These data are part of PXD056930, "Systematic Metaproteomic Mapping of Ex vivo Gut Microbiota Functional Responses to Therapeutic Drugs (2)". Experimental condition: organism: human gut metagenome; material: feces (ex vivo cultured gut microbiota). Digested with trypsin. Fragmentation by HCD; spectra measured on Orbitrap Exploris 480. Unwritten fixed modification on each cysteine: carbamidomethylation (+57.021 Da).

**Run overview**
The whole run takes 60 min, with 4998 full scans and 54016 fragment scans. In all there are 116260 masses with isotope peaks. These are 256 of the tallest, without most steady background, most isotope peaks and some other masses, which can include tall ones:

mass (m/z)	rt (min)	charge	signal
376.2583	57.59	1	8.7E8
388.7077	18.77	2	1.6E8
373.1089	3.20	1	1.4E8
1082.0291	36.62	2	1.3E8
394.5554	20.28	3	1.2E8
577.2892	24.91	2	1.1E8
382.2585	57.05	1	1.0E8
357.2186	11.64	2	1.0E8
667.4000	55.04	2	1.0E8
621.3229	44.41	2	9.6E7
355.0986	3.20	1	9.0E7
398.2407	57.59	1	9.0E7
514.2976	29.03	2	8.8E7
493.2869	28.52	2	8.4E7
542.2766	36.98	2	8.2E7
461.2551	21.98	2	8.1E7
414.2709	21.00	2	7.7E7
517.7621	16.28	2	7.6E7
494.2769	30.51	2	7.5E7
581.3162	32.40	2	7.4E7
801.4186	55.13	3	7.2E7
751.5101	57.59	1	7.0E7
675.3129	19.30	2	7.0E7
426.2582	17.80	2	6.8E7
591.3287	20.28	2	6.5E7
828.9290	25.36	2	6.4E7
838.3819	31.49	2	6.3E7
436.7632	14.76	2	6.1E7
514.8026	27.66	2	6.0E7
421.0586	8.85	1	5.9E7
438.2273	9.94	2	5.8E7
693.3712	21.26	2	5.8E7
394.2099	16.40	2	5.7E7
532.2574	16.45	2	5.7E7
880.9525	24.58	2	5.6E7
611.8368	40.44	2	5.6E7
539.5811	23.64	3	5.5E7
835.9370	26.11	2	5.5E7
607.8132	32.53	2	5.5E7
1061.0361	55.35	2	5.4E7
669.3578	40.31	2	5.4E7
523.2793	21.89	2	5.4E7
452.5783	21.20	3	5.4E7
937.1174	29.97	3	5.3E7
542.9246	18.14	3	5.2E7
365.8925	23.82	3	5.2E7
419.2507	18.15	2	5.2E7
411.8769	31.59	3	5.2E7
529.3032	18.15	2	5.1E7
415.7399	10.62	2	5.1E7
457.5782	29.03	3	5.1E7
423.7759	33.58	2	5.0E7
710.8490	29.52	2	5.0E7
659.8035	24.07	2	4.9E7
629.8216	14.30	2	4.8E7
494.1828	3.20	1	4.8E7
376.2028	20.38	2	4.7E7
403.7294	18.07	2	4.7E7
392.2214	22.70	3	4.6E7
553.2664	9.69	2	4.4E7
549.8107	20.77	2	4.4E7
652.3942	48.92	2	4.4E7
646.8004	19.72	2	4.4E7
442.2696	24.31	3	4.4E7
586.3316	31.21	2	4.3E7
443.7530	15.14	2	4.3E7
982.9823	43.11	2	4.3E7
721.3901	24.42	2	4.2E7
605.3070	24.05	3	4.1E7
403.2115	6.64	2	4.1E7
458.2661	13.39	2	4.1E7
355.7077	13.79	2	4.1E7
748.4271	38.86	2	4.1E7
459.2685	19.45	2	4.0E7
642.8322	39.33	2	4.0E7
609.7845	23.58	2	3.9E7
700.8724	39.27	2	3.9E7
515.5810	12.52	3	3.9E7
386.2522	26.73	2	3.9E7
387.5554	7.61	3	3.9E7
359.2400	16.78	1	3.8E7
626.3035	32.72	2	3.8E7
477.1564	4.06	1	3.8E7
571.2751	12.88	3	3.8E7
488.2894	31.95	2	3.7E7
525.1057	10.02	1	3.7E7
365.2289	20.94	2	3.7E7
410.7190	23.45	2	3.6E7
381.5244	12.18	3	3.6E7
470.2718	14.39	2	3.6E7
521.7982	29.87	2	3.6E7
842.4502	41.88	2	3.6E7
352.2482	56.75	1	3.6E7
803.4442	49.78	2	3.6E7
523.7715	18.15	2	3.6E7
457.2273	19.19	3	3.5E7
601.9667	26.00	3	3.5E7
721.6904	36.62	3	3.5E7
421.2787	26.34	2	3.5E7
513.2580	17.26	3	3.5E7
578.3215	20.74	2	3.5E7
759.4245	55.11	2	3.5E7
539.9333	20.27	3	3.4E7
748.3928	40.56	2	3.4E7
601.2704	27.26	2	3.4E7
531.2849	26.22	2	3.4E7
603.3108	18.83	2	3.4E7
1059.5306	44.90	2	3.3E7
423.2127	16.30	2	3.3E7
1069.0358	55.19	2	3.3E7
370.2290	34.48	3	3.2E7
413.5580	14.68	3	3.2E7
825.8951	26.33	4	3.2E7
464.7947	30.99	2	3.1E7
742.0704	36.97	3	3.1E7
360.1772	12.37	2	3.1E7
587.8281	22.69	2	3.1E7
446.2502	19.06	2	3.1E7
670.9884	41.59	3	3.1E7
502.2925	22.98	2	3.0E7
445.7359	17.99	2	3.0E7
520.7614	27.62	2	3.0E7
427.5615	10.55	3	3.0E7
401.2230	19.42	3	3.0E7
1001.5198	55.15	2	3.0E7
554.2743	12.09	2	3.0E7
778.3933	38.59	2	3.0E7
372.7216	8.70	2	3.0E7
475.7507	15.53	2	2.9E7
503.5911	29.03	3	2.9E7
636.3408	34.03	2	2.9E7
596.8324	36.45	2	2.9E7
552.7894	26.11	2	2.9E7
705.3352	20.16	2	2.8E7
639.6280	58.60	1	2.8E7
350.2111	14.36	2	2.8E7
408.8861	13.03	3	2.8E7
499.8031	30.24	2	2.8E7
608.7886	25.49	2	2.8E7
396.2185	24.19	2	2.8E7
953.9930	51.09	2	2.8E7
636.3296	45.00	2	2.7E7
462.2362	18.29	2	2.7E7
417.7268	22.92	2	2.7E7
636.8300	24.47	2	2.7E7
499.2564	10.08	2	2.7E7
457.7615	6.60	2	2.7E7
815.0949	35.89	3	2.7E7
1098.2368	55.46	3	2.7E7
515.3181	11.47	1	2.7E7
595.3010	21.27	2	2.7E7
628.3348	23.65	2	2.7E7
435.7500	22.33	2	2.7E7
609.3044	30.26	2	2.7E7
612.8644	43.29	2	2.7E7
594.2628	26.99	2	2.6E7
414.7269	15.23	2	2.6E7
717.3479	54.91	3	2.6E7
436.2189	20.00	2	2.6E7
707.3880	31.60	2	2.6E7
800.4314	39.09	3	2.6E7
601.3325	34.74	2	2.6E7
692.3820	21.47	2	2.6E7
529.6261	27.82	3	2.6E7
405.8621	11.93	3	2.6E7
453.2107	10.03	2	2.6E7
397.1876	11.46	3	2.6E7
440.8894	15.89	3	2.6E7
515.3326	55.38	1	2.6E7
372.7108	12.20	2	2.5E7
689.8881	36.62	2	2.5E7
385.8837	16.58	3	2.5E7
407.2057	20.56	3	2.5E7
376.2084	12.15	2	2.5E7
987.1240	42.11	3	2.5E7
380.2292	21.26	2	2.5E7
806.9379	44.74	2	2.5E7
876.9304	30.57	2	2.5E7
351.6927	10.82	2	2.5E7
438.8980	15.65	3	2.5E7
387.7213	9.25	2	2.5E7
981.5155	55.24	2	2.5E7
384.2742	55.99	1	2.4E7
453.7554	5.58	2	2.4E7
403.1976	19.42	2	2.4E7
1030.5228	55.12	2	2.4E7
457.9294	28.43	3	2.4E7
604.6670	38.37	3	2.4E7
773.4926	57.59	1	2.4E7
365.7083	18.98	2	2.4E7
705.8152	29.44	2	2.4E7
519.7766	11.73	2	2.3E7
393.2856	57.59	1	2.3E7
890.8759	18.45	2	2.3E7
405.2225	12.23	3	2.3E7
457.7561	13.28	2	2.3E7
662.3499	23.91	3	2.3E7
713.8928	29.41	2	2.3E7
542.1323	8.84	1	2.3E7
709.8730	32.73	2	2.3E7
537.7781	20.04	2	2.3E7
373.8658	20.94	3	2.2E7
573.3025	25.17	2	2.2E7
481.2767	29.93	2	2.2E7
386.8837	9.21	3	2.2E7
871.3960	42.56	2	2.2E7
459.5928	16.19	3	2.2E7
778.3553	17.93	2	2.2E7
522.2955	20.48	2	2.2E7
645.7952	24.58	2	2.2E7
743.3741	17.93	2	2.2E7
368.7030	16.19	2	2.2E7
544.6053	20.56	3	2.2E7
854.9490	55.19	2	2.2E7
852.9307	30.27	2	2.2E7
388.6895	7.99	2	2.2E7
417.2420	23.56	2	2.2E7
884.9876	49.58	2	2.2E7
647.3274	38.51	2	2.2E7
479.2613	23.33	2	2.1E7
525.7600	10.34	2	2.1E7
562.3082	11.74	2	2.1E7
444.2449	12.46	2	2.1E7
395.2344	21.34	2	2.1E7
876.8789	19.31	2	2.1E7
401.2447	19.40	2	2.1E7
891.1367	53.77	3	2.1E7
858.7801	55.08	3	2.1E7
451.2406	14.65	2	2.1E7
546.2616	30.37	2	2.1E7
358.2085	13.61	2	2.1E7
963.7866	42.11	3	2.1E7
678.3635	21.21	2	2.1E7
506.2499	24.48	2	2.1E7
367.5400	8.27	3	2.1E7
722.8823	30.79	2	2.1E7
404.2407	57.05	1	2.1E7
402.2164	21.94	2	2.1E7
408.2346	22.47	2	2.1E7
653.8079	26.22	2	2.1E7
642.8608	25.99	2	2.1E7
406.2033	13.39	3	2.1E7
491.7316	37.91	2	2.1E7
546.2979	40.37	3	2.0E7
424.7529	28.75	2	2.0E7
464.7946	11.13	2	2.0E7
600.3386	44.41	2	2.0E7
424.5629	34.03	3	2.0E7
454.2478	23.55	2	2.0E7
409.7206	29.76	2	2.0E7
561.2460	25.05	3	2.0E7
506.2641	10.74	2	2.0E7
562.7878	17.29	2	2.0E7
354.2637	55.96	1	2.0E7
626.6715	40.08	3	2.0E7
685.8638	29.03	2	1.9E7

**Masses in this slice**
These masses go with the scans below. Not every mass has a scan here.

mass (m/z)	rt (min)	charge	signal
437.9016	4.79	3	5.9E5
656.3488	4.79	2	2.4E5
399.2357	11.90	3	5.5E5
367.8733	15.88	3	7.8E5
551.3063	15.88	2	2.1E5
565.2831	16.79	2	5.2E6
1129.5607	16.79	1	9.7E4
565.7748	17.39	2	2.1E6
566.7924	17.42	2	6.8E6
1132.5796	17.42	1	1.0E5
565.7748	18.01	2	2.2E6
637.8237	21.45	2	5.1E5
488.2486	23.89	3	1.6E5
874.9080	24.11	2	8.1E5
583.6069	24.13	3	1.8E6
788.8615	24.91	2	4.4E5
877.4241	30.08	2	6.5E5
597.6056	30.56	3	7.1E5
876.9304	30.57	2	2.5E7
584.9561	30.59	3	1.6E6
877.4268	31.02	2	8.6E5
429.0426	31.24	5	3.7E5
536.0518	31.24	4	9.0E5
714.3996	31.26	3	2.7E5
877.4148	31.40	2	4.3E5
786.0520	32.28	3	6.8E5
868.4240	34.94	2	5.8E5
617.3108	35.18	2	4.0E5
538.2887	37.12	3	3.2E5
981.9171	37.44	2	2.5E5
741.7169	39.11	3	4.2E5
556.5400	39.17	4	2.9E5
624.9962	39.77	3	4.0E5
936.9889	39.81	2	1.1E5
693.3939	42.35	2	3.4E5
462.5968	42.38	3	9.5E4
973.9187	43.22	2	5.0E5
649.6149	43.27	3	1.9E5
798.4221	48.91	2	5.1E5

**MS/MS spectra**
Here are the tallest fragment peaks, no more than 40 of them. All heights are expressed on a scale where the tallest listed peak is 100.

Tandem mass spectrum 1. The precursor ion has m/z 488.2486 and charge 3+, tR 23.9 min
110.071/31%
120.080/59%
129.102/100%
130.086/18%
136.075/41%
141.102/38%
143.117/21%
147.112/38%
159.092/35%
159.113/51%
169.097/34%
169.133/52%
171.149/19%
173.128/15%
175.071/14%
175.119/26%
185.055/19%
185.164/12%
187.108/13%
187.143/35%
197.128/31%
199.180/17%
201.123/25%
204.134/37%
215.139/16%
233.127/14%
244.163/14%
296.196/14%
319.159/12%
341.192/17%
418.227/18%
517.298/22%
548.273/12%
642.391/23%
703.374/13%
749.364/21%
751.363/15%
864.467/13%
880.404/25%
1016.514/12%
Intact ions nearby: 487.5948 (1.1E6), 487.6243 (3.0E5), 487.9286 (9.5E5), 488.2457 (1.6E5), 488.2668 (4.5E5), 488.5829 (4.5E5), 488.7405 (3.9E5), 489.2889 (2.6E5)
Assignment: SVPYCDVPLKER
How sure: 90%
Labelled peaks:
- Imm-Y, 136.075
- a2, 159.113
- b2-18, 169.097
- y1, 175.119
- b2, 187.108
- y5, 642.391
- y8, 1016.514

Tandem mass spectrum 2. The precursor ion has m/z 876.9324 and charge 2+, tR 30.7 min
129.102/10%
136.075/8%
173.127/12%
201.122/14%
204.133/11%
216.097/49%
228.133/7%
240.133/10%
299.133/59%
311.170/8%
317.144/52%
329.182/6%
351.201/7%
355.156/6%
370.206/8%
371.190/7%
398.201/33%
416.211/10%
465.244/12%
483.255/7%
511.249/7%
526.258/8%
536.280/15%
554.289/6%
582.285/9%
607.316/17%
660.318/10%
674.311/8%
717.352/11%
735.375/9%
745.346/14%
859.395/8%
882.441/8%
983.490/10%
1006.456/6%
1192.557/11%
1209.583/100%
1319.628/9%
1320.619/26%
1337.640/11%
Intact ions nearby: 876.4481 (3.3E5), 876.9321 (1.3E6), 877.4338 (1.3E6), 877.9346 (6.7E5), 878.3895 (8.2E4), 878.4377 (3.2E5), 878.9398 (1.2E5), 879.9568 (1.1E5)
Assignment: TNTVQPETFQAANFGK
How sure: 99%
Labelled peaks:
- y1-18, 129.102
- TV-28 internal, 173.127
- TV internal, 201.122
- y2, 204.133
- b2, 216.097
- VQ internal, 228.133
- b3-18, 299.133
- TVQ-18 internal, 311.170
- b3, 317.144
- TVQ internal, 329.182
- y3, 351.201
- QPE internal, 355.156
- b4-18, 398.201
- b4, 416.211
- y4, 465.244
- b5-18, 526.258
- y5, 536.280
- y6, 607.316
- y12-18^2, 660.318
- PETFQA internal, 674.311
- y7, 735.375
- y8, 882.441
- y9, 983.490
- y11-17, 1192.557
- y11, 1209.583
- y12-18, 1319.628
- y12-17, 1320.619
- y12, 1337.640

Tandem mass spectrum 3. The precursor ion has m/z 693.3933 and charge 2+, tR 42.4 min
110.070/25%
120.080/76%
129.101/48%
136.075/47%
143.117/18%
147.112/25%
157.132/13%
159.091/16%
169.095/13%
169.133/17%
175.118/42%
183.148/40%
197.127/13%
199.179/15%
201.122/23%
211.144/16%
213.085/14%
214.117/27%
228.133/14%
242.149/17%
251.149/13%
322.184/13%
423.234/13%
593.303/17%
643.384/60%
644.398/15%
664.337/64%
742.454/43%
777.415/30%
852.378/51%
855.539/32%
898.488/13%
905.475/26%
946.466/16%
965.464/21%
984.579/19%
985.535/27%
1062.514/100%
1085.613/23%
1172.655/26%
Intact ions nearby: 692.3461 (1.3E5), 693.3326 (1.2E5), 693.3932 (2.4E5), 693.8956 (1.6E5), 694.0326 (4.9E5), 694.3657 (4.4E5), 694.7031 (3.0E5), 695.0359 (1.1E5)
Assignment: VNSTELVGALINR
How sure: 99%
Labelled peaks:
- y1, 175.118
- b2, 214.117
- VGA internal, 228.133
- GAL internal, 242.149
- y6, 643.384
- y7, 742.454
- y8, 855.539
- y9, 984.579
- y11, 1172.655

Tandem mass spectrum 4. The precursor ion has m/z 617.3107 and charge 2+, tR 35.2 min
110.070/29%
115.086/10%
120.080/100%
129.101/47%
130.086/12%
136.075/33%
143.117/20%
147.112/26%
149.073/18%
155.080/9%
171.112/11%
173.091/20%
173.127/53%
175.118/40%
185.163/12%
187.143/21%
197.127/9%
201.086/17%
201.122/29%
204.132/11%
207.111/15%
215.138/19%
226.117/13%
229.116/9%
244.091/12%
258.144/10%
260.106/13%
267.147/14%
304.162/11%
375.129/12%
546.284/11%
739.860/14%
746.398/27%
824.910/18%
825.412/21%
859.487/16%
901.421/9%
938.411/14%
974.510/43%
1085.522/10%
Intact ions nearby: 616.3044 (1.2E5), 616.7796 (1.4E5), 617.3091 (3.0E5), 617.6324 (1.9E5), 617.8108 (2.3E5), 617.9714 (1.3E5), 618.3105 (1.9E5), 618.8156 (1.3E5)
Assignment: MQDLSILEER
How sure: 99%
Labelled peaks:
- y1, 175.118
- b2, 260.106
- y2, 304.162
- b3, 375.129
- y4, 546.284
- y6, 746.398
- y7, 859.487
- y8, 974.510
- y9-17, 1085.522

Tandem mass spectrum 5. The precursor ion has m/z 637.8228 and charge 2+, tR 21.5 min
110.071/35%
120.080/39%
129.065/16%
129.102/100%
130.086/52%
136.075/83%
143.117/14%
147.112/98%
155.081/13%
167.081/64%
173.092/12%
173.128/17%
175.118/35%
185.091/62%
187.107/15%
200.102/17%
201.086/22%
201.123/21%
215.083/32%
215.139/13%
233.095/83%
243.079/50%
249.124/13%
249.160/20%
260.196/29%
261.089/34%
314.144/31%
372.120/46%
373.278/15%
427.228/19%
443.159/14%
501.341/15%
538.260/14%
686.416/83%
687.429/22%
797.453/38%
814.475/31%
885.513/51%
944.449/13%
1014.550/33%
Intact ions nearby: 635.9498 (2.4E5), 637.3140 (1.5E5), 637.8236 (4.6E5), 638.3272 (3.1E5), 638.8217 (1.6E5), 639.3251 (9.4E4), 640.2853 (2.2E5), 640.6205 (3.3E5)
Assignment: EMEAQGQQLIK
How sure: 99%
Labelled peaks:
- y1-18, 129.102
- y1-17, 130.086
- y1, 147.112
- EA-28 internal, 173.092
- AQ internal, 200.102
- EA internal, 201.086
- a2, 233.095
- b2-18, 243.079
- y2, 260.196
- b2, 261.089
- QGQ internal, 314.144
- b3-18, 372.120
- y3, 373.278
- GQQL internal, 427.228
- b4-18, 443.159
- y4, 501.341
- y6, 686.416
- y7-17, 797.453
- y7, 814.475
- y8, 885.513
- y9, 1014.550

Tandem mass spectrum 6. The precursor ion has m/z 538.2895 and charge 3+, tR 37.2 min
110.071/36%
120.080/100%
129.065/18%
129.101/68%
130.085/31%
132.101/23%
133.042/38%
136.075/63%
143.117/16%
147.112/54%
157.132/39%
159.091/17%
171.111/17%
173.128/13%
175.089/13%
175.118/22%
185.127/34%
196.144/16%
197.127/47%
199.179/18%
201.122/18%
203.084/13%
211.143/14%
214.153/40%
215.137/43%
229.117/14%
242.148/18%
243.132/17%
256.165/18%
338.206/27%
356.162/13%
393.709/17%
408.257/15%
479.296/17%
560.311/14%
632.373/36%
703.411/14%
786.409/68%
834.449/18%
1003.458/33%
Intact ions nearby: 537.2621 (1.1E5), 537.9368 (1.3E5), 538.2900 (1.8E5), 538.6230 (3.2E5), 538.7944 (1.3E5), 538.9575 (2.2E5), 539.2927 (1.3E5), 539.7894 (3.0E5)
Assignment: QLLAALGCPEHLYK
How sure: 90%
Labelled peaks:
- Imm-H, 110.071
- y1-18, 129.101
- y1-17, 130.085
- Imm-C(cam), 133.042
- Imm-Y, 136.075
- y1, 147.112
- a2, 214.153
- b2, 242.148
- LAA internal, 256.165
- b3-17, 338.206
- y6^2, 393.709
- b4-18, 408.257
- b5-18, 479.296
- y4, 560.311
- y6, 786.409
- y8, 1003.458

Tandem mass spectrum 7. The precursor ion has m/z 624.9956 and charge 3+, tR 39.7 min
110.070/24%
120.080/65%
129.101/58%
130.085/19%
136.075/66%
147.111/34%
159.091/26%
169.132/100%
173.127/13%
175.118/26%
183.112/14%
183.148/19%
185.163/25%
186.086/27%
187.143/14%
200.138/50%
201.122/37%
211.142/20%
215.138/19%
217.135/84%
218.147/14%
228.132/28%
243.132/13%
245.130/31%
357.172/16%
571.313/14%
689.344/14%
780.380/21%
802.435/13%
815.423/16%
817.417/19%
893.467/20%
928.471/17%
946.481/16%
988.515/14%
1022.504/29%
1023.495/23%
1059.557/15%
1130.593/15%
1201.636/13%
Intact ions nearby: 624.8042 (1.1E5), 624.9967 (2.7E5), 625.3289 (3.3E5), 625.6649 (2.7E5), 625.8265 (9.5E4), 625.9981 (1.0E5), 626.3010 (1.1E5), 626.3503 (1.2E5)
Assignment: LMANIEAALEKGDVEAAK
How sure: 90%
Labelled peaks:
- y1-18, 129.101
- y1-17, 130.085
- y1, 147.111
- y2-18, 200.138
- y2-17, 201.122
- a2, 217.135
- y2, 218.147
- b2, 245.130
- NIE internal, 357.172
- y7, 689.344
- y9-18, 928.471
- y9, 946.481
- y10, 1059.557
- y11, 1130.593
- y12, 1201.636

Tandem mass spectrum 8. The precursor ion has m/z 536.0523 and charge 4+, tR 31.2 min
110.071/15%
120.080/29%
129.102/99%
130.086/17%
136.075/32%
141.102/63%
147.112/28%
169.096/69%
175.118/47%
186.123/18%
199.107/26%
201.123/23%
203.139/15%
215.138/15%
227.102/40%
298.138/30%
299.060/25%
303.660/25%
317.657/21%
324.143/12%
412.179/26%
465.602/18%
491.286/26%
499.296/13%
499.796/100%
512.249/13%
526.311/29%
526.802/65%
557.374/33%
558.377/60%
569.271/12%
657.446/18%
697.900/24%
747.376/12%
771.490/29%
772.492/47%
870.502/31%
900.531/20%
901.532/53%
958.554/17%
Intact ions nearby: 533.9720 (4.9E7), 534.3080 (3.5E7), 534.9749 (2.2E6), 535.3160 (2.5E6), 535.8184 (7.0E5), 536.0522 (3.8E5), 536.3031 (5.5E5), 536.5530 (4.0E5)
Assignment: WHGGVPLPEIGKPNAEALKK
How sure: 90%
Labelled peaks:
- Imm-H, 110.071
- y1-18, 129.102
- y1-17, 130.086
- y1, 147.112
- b6^2, 317.657
- b2, 324.143
- PNAE internal, 412.179
- y13^3, 465.602
- y9-17^2, 491.286
- y9^2, 499.796
- y13^2, 697.900
- y8, 870.502

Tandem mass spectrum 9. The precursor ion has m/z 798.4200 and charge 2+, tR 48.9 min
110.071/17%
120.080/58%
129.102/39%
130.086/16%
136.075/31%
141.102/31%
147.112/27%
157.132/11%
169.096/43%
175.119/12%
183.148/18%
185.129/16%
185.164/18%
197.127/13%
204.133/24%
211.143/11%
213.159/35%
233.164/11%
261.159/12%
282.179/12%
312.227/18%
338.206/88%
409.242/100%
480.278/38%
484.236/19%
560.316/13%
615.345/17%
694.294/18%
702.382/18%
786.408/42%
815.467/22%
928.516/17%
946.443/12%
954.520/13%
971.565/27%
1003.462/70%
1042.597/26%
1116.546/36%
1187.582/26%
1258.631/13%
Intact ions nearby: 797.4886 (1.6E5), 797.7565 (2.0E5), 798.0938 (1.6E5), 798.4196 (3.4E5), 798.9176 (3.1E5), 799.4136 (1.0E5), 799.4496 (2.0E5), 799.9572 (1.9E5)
Relative to scan 6, this peptide measures about 17.02 Da lighter. Recurring here: that scan's y1, y4, y6 and y8.
Assignment: [Gln->pyro-Glu]-QLLAALGCPEHLYK
How sure: 99%
Labelled peaks:
- Imm-H, 110.071
- y1-18, 129.102
- y1-17, 130.086
- Imm-Y, 136.075
- y1, 147.112
- LA-28 internal, 157.132
- LA internal, 185.129
- a2, 197.127
- b3, 338.206
- b4, 409.242
- b5, 480.278
- y4, 560.316
- y6, 786.408
- y7, 946.443
- y8, 1003.462
- y9, 1116.546
- y10, 1187.582

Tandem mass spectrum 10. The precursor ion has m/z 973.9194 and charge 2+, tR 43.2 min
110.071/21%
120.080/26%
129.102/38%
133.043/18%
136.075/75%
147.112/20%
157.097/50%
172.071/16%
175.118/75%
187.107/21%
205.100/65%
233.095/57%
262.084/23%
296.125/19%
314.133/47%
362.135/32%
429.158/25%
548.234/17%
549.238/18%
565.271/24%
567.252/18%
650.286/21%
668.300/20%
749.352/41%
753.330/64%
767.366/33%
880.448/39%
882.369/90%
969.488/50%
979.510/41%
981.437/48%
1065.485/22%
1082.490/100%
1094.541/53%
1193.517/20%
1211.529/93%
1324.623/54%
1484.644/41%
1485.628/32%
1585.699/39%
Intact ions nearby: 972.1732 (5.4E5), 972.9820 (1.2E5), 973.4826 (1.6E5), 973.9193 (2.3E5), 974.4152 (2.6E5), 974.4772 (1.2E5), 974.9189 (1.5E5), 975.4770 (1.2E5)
Assignment: TMETCLETVEGMQFDR
How sure: 99%
Labelled peaks:
- Imm-F, 120.080
- Imm-C(cam), 133.043
- y1, 175.118
- a2, 205.100
- b2, 233.095
- TC internal, 262.084
- b3, 362.135
- y4, 565.271
- y6, 753.330
- y7, 882.369
- y8, 981.437
- y9, 1082.490
- y10-18, 1193.517
- y10, 1211.529
- y11, 1324.623
- y12, 1484.644
- y13, 1585.699

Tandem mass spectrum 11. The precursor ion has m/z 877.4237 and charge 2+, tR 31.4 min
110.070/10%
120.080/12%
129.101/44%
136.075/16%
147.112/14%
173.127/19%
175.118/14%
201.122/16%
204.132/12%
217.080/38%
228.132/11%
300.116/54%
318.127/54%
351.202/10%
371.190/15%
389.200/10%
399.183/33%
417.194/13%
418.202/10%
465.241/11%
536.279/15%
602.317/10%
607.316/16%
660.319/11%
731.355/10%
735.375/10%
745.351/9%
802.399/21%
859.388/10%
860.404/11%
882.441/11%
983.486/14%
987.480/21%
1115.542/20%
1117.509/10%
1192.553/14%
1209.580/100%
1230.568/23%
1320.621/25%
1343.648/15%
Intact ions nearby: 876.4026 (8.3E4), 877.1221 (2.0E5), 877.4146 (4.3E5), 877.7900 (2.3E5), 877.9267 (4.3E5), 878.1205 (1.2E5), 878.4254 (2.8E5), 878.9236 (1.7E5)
Relative to scan 2, this peptide measures about 0.98 Da heavier. The peaks in common include that scan's y3, y4, y5, y6, y7, y8, y9 and y11. Moved by the same mass: scan 2's b2 to 217.080, b3 to 318.127, b4 to 417.194.
Assignment: TN[Deamidated]TVQPETFQAANFGK
How sure: 95%
Labelled peaks:
- Imm-F, 120.080
- y1-18, 129.101
- y1, 147.112
- TV-28 internal, 173.127
- TV internal, 201.122
- y2, 204.132
- b2, 217.080
- VQ internal, 228.132
- b3-18, 300.116
- b3, 318.127
- y3, 351.202
- a4, 389.200
- b4-18, 399.183
- b4, 417.194
- FQAA internal, 418.202
- y4, 465.241
- y5, 536.279
- y6, 607.316
- y12-18^2, 660.319
- y7, 735.375
- y8, 882.441
- y9, 983.486
- y11-17, 1192.553
- y11, 1209.580
- y12-17, 1320.621

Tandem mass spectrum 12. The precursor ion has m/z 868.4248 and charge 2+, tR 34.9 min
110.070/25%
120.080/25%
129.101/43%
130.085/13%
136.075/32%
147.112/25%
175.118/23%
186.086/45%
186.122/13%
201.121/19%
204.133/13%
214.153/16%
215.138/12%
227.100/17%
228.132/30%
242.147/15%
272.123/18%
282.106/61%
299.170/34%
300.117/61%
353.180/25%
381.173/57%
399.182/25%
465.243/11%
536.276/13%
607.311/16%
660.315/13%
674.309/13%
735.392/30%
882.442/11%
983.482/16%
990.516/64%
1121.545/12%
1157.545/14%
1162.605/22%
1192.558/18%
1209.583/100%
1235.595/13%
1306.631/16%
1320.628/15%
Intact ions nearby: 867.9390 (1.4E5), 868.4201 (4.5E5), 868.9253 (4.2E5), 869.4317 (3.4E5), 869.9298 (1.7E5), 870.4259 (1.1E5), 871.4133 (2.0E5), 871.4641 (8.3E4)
Assignment: TN[Ammonia-loss]TVQPETFQAANFGK
How sure: 40%
Alternative assignments: anything else, probability 60%
Labelled peaks:
- Imm-F, 120.080
- y1-18, 129.101
- y1-17, 130.085
- y1, 147.112
- AN internal, 186.086
- y2-18, 186.122
- TV internal, 201.121
- y2, 204.133
- PE internal, 227.100
- VQ internal, 228.132
- a3, 272.123
- b3-18, 282.106
- b3, 300.117
- b4-18, 381.173
- b4, 399.182
- y4, 465.243
- y5, 536.276
- y6, 607.311
- y12-18^2, 660.315
- PETFQA internal, 674.309
- y8, 882.442
- y9, 983.482
- y11-17, 1192.558
- y11, 1209.583

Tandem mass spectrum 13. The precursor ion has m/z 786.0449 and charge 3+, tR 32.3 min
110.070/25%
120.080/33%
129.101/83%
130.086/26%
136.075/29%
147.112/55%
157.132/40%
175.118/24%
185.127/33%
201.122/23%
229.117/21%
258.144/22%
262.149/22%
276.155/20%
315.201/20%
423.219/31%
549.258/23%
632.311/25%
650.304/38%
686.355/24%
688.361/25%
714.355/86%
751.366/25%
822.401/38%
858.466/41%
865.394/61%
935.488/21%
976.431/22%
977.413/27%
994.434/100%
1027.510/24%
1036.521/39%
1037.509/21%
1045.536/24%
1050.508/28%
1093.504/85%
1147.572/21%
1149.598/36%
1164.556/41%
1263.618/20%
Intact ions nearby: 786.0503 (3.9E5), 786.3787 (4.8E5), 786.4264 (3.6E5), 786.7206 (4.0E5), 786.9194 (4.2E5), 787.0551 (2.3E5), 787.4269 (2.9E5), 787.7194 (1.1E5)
Assignment: LEHTINNLDNVVENTTSAESR
How sure: 90%
Labelled peaks:
- Imm-H, 110.070
- y1, 175.118
- LD-28 internal, 201.122
- LD internal, 229.117
- y2, 262.149
- y5, 549.258
- b11^2, 632.311
- y6, 650.304
- b7, 822.401
- y8, 865.394
- b8, 935.488
- y9-18, 976.431
- y9-17, 977.413
- y9, 994.434
- b9, 1050.508
- y10, 1093.504
- b10, 1164.556
- b11, 1263.618

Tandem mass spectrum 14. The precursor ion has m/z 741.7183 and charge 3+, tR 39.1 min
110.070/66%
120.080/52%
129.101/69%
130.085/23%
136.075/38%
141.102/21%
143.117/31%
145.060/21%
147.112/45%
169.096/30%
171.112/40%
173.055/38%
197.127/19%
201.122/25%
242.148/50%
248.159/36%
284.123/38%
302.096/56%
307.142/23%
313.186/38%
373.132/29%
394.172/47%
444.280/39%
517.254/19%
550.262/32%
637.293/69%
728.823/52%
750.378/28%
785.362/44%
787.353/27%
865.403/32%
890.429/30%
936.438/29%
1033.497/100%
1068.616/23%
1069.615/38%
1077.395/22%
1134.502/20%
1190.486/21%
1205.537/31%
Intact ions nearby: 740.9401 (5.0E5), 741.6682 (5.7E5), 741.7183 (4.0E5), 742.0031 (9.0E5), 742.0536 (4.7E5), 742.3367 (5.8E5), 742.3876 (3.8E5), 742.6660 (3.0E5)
Assignment: SREDAIDFAEAHNIPIPVTK
How sure: 90%
Labelled peaks:
- Imm-H, 110.070
- Imm-F, 120.080
- y1-18, 129.101
- y1-17, 130.085
- y1, 147.112
- y2, 248.159
- y4, 444.280
- b13^2, 728.823
- b14^2, 785.362
- b7, 787.353
- b16^2, 890.429
- b10, 1134.502
- b11, 1205.537
Likely interfering peptide: DGEALYMHCLPADISGVSCK (3+, m/z 741.67): b2 173.055, b3 302.096, y2 307.142, b4 373.132, y3 394.172, y5 550.262, y6 637.293, y7 750.378, y8 865.403, y9 936.438, y10 1033.497, b10 1190.486

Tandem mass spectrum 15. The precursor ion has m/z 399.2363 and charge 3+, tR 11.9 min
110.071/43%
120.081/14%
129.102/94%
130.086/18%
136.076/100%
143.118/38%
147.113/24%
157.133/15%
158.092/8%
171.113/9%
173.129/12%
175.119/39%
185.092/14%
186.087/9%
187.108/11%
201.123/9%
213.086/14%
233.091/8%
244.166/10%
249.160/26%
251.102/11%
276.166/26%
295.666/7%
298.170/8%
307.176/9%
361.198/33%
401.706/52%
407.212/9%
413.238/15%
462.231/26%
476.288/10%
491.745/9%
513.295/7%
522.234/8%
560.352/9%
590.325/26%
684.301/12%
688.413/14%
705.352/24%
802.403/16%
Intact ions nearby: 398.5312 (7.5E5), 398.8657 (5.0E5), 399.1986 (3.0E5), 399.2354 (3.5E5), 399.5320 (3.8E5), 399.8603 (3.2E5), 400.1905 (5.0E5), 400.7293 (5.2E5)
Assignment: GLVTHQLSGKR
How sure: 99%
Labelled peaks:
- Imm-H, 110.071
- a2, 143.118
- y1-17, 158.092
- b2, 171.113
- y1, 175.119
- y7^2, 413.238
- y9^2, 513.295
- y5, 560.352
- y6, 688.413
Likely interfering peptide: LYDPDKGETR (3+, m/z 398.53): y2 276.166, y4 462.231, y5 590.325, y6 705.352, y7 802.403

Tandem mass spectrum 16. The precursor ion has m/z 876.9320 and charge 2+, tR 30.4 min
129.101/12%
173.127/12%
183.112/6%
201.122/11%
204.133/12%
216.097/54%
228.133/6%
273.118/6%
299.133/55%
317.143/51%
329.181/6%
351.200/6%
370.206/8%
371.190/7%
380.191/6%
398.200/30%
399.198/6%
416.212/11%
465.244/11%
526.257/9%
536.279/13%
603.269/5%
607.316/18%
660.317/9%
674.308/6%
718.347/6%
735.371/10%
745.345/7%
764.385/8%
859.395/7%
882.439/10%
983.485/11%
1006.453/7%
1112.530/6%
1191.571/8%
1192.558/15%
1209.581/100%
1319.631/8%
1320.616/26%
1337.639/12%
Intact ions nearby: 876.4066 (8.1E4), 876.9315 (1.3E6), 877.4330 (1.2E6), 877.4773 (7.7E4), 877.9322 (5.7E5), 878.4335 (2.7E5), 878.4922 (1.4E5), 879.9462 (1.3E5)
The same precursor as scan 2 and at about the same time. The peaks in common include that scan's y4, y5, y6, y7, y8, y9, y11 and y12.
Assignment: TNTVQPETFQAANFGK
How sure: 99%
Labelled peaks:
- y1-18, 129.101
- TV-28 internal, 173.127
- TV-18 internal, 183.112
- TV internal, 201.122
- y2, 204.133
- b2, 216.097
- VQ internal, 228.133
- b3-18, 299.133
- b3, 317.143
- TVQ internal, 329.181
- y3, 351.200
- b4-18, 398.200
- b4, 416.212
- y4, 465.244
- b5-18, 526.257
- y5, 536.279
- PETFQ internal, 603.269
- y6, 607.316
- y12-18^2, 660.317
- PETFQA internal, 674.308
- y7-17, 718.347
- y7, 735.371
- y8, 882.439
- y9, 983.485
- y10, 1112.530
- y11-18, 1191.571
- y11-17, 1192.558
- y11, 1209.581
- y12-18, 1319.631
- y12-17, 1320.616
- y12, 1337.639

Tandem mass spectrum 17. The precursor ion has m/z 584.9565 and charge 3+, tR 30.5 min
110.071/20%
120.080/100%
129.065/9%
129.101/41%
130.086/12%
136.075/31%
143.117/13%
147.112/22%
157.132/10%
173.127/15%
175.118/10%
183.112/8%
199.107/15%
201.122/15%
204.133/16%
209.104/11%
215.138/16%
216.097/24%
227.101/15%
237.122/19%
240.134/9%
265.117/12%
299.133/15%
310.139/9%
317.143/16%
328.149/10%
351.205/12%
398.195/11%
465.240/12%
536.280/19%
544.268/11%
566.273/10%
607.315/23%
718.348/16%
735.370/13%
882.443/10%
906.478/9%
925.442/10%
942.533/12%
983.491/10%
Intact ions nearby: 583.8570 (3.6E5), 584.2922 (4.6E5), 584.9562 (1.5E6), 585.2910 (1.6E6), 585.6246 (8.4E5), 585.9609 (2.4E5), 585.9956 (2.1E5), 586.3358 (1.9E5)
The same neutral mass as scan 16, at another charge and at about the same time. Shared peaks include that scan's y2, y3, y4, y5, y6, y7, y8 and y9.
Assignment: TNTVQPETFQAANFGK
How sure: 99%
Labelled peaks:
- Imm-F, 120.080
- y1-18, 129.101
- y1-17, 130.086
- y1, 147.112
- TV-28 internal, 173.127
- TV-18 internal, 183.112
- PE-28 internal, 199.107
- TV internal, 201.122
- y2, 204.133
- b2, 216.097
- PE internal, 227.101
- b3-18, 299.133
- PET-18 internal, 310.139
- b3, 317.143
- PET internal, 328.149
- y3, 351.205
- y4, 465.240
- y5, 536.280
- b5, 544.268
- y6, 607.315
- y7-17, 718.348
- y7, 735.370
- y8, 882.443
- y9, 983.491

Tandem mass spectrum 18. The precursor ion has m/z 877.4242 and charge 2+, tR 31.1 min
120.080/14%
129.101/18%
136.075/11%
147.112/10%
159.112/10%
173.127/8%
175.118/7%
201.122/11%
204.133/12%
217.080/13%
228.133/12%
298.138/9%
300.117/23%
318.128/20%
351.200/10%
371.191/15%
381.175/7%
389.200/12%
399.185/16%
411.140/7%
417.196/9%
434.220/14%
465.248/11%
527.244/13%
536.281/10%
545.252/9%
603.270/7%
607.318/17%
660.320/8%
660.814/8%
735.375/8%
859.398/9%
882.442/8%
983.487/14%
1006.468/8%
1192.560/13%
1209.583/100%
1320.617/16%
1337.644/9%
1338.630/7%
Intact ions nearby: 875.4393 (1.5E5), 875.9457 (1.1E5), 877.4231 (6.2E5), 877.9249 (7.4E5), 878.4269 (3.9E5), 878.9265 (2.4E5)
The same precursor as scan 11 and at about the same time. Shared peaks include that scan's y3, y4, y5, y6, y7, y8, y9 and y11.
Assignment: TN[Deamidated]TVQPETFQAANFGK
How sure: 98%
Labelled peaks:
- Imm-F, 120.080
- y1-18, 129.101
- y1, 147.112
- TV-28 internal, 173.127
- TV internal, 201.122
- y2, 204.133
- b2, 217.080
- VQ internal, 228.133
- b3-18, 300.117
- b3, 318.128
- y3, 351.200
- a4, 389.200
- b4-18, 399.185
- b4, 417.196
- y4, 465.248
- b5-18, 527.244
- y5, 536.281
- b5, 545.252
- PETFQ internal, 603.270
- y6, 607.318
- y12-18^2, 660.320
- y12-17^2, 660.814
- y7, 735.375
- y8, 882.442
- y9, 983.487
- y11-17, 1192.560
- y11, 1209.583
- y12-17, 1320.617
- y12, 1337.644

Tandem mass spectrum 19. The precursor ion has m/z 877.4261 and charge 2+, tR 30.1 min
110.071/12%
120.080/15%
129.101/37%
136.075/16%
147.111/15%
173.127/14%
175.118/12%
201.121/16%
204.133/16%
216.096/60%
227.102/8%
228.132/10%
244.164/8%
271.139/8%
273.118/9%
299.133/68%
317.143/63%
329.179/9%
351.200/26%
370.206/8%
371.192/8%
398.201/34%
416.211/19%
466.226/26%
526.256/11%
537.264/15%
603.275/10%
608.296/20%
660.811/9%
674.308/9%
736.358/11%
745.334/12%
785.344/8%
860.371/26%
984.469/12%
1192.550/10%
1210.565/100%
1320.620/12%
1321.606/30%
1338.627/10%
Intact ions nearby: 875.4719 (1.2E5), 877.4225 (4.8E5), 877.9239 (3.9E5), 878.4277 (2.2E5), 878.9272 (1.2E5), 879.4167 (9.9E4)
The same precursor as scan 18. A modification may sit on another residue here, which would move the fragments between the two sites. Recurring here: scan 18's y1, y2 and y3.
Assignment: TNTVQPETFQAAN[Deamidated]FGK
How sure: 99%
Labelled peaks:
- Imm-F, 120.080
- y1-18, 129.101
- y1, 147.111
- TV-28 internal, 173.127
- TV internal, 201.121
- y2, 204.133
- b2, 216.096
- PE internal, 227.102
- VQ internal, 228.132
- QAA internal, 271.139
- b3-18, 299.133
- b3, 317.143
- TVQ internal, 329.179
- y3, 351.200
- b4-18, 398.201
- b4, 416.211
- y4, 466.226
- b5-18, 526.256
- y5, 537.264
- PETFQ internal, 603.275
- y6, 608.296
- y12-18^2, 660.811
- PETFQA internal, 674.308
- y7, 736.358
- y9, 984.469
- y11-18, 1192.550
- y11, 1210.565
- y12-18, 1320.620
- y12-17, 1321.606
- y12, 1338.627

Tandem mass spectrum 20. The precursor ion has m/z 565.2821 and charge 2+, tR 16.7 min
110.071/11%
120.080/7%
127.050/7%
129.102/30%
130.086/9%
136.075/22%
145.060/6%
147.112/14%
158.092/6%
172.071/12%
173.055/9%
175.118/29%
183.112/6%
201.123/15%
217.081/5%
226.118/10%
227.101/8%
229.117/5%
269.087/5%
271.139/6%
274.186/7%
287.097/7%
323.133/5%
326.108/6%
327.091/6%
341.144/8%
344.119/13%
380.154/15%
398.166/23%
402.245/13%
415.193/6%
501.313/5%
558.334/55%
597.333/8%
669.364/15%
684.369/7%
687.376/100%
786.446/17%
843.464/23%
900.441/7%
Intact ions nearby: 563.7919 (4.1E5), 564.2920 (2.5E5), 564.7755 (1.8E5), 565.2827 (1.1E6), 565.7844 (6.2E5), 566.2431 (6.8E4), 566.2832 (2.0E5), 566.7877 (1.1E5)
Assignment: GDNGVEGVQVR
How sure: 99%
Labelled peaks:
- a2, 145.060
- y1-17, 158.092
- NG internal, 172.071
- b2, 173.055
- y1, 175.118
- VE-28 internal, 201.123
- VE internal, 229.117
- b3-18, 269.087
- NGV internal, 271.139
- y2, 274.186
- b3, 287.097
- b4-18, 326.108
- b4-17, 327.091
- b4, 344.119
- y3, 402.245
- y4, 501.313
- y5, 558.334
- y6-18, 669.364
- y6, 687.376
- y7, 786.446
- y8, 843.464

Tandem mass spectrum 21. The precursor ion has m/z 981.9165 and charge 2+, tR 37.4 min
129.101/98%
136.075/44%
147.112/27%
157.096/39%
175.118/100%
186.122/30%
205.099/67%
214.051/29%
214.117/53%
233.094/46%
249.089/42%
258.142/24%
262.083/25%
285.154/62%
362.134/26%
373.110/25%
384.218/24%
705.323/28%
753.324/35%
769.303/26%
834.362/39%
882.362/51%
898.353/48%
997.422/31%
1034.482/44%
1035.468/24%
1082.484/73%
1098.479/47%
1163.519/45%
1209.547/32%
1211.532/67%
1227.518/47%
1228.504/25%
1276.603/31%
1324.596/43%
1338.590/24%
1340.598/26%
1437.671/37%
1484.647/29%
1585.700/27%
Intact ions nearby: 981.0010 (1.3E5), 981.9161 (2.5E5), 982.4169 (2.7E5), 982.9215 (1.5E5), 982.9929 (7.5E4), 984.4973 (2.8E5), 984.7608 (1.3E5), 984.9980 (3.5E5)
Relative to scan 10, the neutral mass is about 15.99 Da heavier. The peaks in common include that scan's y1, y6, y7, y9, y10, y11, y12 and y13. Moved by the same mass: that scan's b2 to 249.089.
Assignment: TM[Oxidation]ETCLETVEGMQFDR
How sure: 90%
Alternative assignments: TMETCLETVEGM[Oxidation]QFDR, probability 10%
The site of the modification is ambiguous.
Labelled peaks, taking the likeliest candidate:
- y1, 175.118
- b2, 249.089
- y6, 753.324
- y7, 882.362
- y9, 1082.484
- y10, 1211.532
- y11, 1324.596
- y12, 1484.647
- y13, 1585.700

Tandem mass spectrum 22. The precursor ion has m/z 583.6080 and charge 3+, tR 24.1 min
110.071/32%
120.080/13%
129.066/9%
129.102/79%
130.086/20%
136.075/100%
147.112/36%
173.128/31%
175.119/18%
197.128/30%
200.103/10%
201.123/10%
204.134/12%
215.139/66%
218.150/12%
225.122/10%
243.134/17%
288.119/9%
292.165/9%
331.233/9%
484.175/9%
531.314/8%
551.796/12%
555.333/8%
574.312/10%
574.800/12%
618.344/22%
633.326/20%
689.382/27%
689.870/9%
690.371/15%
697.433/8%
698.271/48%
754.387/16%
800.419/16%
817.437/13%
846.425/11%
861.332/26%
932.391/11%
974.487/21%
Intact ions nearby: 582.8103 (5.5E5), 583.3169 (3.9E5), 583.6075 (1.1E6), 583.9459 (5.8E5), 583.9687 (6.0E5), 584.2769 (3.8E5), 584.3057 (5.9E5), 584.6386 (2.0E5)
Assignment: SSHGDVDYAQASAELAK
How sure: 99%
Labelled peaks:
- Imm-H, 110.071
- y1-18, 129.102
- y1-17, 130.086
- Imm-Y, 136.075
- y1, 147.112
- AQ internal, 200.103
- y2-17, 201.123
- EL-28 internal, 215.139
- y2, 218.150
- EL-18 internal, 225.122
- EL internal, 243.134
- SAE internal, 288.119
- y3, 331.233
- b5, 484.175
- y5, 531.314
- y6, 618.344
- y12^2, 633.326
- y7, 689.382
- b7, 698.271
- y8-17, 800.419
- y8, 817.437
- b8, 861.332

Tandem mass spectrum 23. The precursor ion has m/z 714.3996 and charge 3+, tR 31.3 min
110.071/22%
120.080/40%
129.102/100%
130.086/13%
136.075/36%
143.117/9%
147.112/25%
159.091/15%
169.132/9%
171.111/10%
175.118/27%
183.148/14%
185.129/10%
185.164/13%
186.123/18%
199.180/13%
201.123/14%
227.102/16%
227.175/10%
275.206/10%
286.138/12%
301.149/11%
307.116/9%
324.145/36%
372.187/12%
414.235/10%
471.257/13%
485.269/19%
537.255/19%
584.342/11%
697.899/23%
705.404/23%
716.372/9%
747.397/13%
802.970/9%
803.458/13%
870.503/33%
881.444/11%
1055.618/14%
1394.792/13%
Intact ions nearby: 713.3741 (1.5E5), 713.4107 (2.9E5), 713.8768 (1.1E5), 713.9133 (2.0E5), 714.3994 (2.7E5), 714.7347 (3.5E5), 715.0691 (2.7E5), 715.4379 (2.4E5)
Same neutral mass as scan 8, in a different charge state and at about the same time. The peaks in common include that scan's b2, y1, y8 and y13^2.
Assignment: WHGGVPLPEIGKPNAEALKK
How sure: 90%
Labelled peaks:
- Imm-H, 110.071
- y1-18, 129.102
- y1-17, 130.086
- y1, 147.112
- Imm-W, 159.091
- y2, 275.206
- b2, 324.145
- b5, 537.255
- y13^2, 697.899
- b7, 747.397
- y15^2, 802.970
- y8, 870.503
- y10, 1055.618
- y13, 1394.792

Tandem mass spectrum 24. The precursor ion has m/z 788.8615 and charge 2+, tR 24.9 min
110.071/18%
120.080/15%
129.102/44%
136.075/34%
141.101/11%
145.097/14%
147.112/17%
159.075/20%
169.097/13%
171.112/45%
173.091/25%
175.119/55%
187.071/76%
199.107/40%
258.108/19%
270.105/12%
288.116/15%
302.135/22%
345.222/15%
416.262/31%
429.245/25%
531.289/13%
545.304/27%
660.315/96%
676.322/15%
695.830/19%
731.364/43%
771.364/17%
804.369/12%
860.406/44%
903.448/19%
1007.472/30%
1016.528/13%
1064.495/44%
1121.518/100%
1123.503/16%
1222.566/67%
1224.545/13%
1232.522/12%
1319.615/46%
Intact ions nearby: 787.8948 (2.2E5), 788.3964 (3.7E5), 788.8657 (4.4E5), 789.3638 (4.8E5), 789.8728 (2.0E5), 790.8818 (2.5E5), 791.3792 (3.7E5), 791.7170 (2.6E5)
Assignment: GEAPTGGFEAEDAAVR
How sure: 99%
Labelled peaks:
- Imm-F, 120.080
- AP-28 internal, 141.101
- a2, 159.075
- AP internal, 169.097
- AV internal, 171.112
- y1, 175.119
- b2, 187.071
- PT internal, 199.107
- b3, 258.108
- y3, 345.222
- y4, 416.262
- y5, 531.289
- y13^2, 660.315
- y14^2, 695.830
- y7, 731.364
- y8, 860.406
- y9, 1007.472
- y10, 1064.495
- y11, 1121.518
- y12, 1222.566
- y13, 1319.615

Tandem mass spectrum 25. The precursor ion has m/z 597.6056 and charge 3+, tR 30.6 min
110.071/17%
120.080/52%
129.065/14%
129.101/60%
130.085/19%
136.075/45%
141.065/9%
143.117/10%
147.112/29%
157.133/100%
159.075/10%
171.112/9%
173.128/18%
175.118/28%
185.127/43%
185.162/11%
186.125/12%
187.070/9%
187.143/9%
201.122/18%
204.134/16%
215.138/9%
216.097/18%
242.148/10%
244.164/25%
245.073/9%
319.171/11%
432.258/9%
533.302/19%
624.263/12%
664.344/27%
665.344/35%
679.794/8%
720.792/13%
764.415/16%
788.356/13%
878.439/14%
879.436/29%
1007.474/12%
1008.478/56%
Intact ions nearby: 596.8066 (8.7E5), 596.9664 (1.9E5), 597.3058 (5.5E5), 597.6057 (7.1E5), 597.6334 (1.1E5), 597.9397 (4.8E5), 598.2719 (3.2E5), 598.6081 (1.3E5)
Assignment: TNTVQPETFQAANFGK, carrying a calcium ion in place of two protons (+37.947 Da) at an undetermined site
How sure: 40%
Alternative assignments: anything else, probability 60%
Labelled peaks:
- Imm-F, 120.080
- y1-18, 129.101
- y1-17, 130.085
- y1, 147.112
- y2-18, 186.125
- y2, 204.134
- b2, 216.097
- y11^2, 624.263
- y14^2, 788.356

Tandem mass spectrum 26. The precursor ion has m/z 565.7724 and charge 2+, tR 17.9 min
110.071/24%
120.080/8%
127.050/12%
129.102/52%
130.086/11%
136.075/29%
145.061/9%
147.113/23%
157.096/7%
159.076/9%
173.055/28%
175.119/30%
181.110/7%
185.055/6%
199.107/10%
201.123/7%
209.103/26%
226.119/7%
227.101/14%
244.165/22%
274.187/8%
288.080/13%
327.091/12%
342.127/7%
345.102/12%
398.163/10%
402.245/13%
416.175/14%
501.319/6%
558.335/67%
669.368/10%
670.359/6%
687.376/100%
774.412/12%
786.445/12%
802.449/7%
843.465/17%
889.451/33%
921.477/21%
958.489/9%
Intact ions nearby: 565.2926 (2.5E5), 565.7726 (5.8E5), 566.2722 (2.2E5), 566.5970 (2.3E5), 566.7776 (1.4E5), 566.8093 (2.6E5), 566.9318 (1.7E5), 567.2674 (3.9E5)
Against scan 20, the neutral mass is about 0.98 Da heavier. Recurring here: that scan's b2, y1, y2, y3, y5, y6, y7 and y8. Moved by the same mass: that scan's b3 to 288.080, b4 to 345.102.
Assignment: GDN[Deamidated]GVEGVQVR
How sure: 99%
Labelled peaks:
- GV-28 internal, 129.102
- a2, 145.061
- GV internal, 157.096
- b2, 173.055
- y1, 175.119
- y2, 274.187
- b3, 288.080
- b4-18, 327.091
- b4, 345.102
- y3, 402.245
- y5, 558.335
- y6-18, 669.368
- y6, 687.376
- y7, 786.445
- y8, 843.465
- y9, 958.489

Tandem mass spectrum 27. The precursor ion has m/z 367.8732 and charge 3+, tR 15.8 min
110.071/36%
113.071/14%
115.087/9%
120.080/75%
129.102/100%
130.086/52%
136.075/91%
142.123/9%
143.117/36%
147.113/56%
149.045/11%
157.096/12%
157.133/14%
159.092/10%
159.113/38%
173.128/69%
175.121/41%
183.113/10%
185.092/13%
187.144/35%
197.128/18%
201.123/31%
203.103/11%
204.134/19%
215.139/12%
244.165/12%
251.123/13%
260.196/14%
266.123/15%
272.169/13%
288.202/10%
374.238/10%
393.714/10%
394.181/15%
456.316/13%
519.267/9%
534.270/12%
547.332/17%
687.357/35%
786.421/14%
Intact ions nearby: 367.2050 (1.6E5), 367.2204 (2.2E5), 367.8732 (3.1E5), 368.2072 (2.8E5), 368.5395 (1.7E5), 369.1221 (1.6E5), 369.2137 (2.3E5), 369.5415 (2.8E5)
Assignment: ITTVGAHQFK
How sure: 90%
Labelled peaks:
- Imm-H, 110.071
- Imm-F, 120.080
- y1-18, 129.102
- y1-17, 130.086
- y1, 147.113
- a2, 187.144
- b2-18, 197.128
- b2, 215.139
- GAH internal, 266.123
- y7^2, 393.714
- GAHQ internal, 394.181
- y6, 687.357
- y7, 786.421

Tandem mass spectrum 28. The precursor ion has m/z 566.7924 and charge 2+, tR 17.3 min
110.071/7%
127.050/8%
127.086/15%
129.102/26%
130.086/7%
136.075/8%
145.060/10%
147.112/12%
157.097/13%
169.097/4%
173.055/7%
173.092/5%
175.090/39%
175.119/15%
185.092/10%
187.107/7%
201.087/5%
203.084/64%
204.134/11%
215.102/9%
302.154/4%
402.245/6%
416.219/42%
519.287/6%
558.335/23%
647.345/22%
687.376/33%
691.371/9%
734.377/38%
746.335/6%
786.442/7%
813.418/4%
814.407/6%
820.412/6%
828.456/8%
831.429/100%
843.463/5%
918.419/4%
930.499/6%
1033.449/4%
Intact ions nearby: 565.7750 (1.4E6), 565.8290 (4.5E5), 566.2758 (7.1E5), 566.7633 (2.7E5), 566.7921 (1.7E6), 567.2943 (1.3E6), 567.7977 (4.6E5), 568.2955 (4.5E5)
Assignment: GDNGVEGVQVR at M+3
How sure: 95%
Labelled peaks:
- a2, 145.060
- b2, 173.055
- y1, 175.119
- y3, 402.245
- y5, 558.335
- y6, 687.376
- y7, 786.442
- y8, 843.463

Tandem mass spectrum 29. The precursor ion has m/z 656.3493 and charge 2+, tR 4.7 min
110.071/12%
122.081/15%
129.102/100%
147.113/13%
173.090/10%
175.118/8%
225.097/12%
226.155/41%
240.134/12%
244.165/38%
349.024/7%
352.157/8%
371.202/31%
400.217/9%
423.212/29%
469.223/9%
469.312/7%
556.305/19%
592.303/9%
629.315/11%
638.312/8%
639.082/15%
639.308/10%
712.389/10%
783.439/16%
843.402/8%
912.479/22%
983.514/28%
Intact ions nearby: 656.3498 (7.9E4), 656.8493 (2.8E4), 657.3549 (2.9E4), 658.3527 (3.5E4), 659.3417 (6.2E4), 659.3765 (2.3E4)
Assignment: AEKAEAGDAPKPK
How sure: 99%
Labelled peaks:
- y1-18, 129.102
- y1, 147.113
- a2, 173.090
- y2-18, 226.155
- y2, 244.165
- b4, 400.217
- y4, 469.312
- y11^2, 556.305
- b7-18, 639.308
- y7, 712.389
- y8, 783.439
- y9, 912.479
- y10, 983.514

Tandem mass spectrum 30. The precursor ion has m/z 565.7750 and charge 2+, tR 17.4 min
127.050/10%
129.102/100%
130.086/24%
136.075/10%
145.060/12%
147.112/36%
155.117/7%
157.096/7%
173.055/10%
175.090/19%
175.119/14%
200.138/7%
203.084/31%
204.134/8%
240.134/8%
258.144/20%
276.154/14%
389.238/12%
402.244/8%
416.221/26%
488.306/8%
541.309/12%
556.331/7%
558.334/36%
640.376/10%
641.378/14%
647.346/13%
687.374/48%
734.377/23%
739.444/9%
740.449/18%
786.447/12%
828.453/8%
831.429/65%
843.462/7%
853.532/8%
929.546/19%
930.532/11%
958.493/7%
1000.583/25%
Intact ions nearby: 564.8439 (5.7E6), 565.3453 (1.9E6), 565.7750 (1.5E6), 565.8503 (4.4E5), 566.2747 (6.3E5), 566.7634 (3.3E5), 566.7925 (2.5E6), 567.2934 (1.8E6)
The same precursor as scan 26. The peaks in common include scan 26's b2, y1, y3, y5, y6, y7, y8 and y9.
Assignment: GDN[Deamidated]GVEGVQVR
How sure: 99%
Labelled peaks:
- a2, 145.060
- b2, 173.055
- y1, 175.119
- y3, 402.244
- y5-17, 541.309
- y5, 558.334
- y6, 687.374
- y7, 786.447
- y8, 843.462
- y9, 958.493

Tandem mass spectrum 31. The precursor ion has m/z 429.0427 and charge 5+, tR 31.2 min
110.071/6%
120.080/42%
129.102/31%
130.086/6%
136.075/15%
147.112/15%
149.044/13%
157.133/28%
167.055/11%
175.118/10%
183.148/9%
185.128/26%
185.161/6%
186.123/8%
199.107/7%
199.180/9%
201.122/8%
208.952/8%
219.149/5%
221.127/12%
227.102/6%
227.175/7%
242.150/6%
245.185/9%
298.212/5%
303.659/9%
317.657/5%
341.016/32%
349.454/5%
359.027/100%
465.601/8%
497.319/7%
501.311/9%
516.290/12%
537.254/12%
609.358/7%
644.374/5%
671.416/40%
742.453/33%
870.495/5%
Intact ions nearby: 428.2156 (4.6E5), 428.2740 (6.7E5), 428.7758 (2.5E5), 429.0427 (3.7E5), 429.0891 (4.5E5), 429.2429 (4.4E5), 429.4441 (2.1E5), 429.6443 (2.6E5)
The same neutral mass as scan 23, at another charge and at about the same time. The peaks in common include that scan's b5, y1 and y8.
Assignment: WHGGVPLPEIGKPNAEALKK
How sure: 90%
Labelled peaks:
- Imm-H, 110.071
- y1-18, 129.102
- y1-17, 130.086
- y1, 147.112
- b6^2, 317.657
- y13^3, 465.601
- b5, 537.254
- y8, 870.495

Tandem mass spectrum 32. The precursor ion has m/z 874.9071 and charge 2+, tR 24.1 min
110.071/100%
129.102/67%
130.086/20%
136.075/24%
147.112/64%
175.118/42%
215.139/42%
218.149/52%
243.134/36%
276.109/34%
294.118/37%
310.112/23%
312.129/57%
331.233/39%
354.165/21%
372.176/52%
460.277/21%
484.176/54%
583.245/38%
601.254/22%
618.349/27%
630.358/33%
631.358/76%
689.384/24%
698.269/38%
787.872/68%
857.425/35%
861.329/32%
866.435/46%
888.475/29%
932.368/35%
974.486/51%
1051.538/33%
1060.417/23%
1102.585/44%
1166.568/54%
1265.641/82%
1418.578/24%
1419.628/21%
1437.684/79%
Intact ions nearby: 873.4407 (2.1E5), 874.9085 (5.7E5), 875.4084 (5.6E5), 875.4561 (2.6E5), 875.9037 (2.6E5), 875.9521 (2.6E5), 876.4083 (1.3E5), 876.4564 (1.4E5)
The same neutral mass as scan 22, at another charge and at about the same time. Shared peaks include scan 22's b5, b7, b8, y1, y2, y3, y6 and y7.
Assignment: SSHGDVDYAQASAELAK
How sure: 99%
Labelled peaks:
- Imm-H, 110.071
- y1-18, 129.102
- y1-17, 130.086
- Imm-Y, 136.075
- y1, 147.112
- EL-28 internal, 215.139
- y2, 218.149
- EL internal, 243.134
- b3-18, 294.118
- HGD internal, 310.112
- b3, 312.129
- y3, 331.233
- y4, 460.277
- b5, 484.176
- b6, 583.245
- y6, 618.349
- y7, 689.384
- b7, 698.269
- y15^2, 787.872
- b8, 861.329
- y9, 888.475
- b9, 932.368
- y10, 1051.538
- b10, 1060.417
- y11, 1166.568
- y12, 1265.641
- b14, 1418.578
- y14, 1437.684

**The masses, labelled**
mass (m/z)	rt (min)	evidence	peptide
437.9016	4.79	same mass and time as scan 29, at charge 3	AEKAEAGDAPKPK
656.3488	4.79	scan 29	AEKAEAGDAPKPK
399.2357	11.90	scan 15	GLVTHQLSGKR
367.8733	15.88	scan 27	ITTVGAHQFK
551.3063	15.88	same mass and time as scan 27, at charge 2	ITTVGAHQFK
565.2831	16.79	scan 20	GDNGVEGVQVR
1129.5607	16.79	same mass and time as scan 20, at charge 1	GDNGVEGVQVR
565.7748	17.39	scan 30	GDN[Deamidated]GVEGVQVR
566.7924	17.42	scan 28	GDNGVEGVQVR at M+3
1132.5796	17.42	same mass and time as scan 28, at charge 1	GDNGVEGVQVR at M+3
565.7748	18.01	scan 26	GDN[Deamidated]GVEGVQVR
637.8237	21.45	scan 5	EMEAQGQQLIK
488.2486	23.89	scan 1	SVPYCDVPLKER
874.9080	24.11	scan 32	SSHGDVDYAQASAELAK
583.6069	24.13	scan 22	SSHGDVDYAQASAELAK
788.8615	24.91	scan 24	GEAPTGGFEAEDAAVR
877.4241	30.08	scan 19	TNTVQPETFQAAN[Deamidated]FGK
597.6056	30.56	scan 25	TNTVQPETFQAANFGK with a calcium ion in place of two protons (+37.947 Da) (unlocalised) (only a guess)
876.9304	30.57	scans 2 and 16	TNTVQPETFQAANFGK
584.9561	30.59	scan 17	TNTVQPETFQAANFGK
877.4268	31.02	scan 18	TN[Deamidated]TVQPETFQAANFGK
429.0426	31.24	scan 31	WHGGVPLPEIGKPNAEALKK
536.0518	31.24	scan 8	WHGGVPLPEIGKPNAEALKK
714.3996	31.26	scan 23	WHGGVPLPEIGKPNAEALKK
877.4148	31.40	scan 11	TN[Deamidated]TVQPETFQAANFGK
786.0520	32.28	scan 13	LEHTINNLDNVVENTTSAESR
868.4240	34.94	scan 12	TN[Ammonia-loss]TVQPETFQAANFGK (only a guess)
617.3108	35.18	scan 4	MQDLSILEER
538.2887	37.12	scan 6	QLLAALGCPEHLYK
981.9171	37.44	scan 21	TM[Oxidation]ETCLETVEGMQFDR (site uncertain)
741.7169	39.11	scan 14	SREDAIDFAEAHNIPIPVTK
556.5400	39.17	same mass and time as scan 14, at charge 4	SREDAIDFAEAHNIPIPVTK
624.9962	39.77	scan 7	LMANIEAALEKGDVEAAK
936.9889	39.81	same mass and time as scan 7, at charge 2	LMANIEAALEKGDVEAAK
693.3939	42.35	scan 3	VNSTELVGALINR
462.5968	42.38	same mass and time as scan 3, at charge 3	VNSTELVGALINR
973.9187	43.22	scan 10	TMETCLETVEGMQFDR
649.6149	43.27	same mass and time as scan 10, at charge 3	TMETCLETVEGMQFDR
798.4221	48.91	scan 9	[Gln->pyro-Glu]-QLLAALGCPEHLYK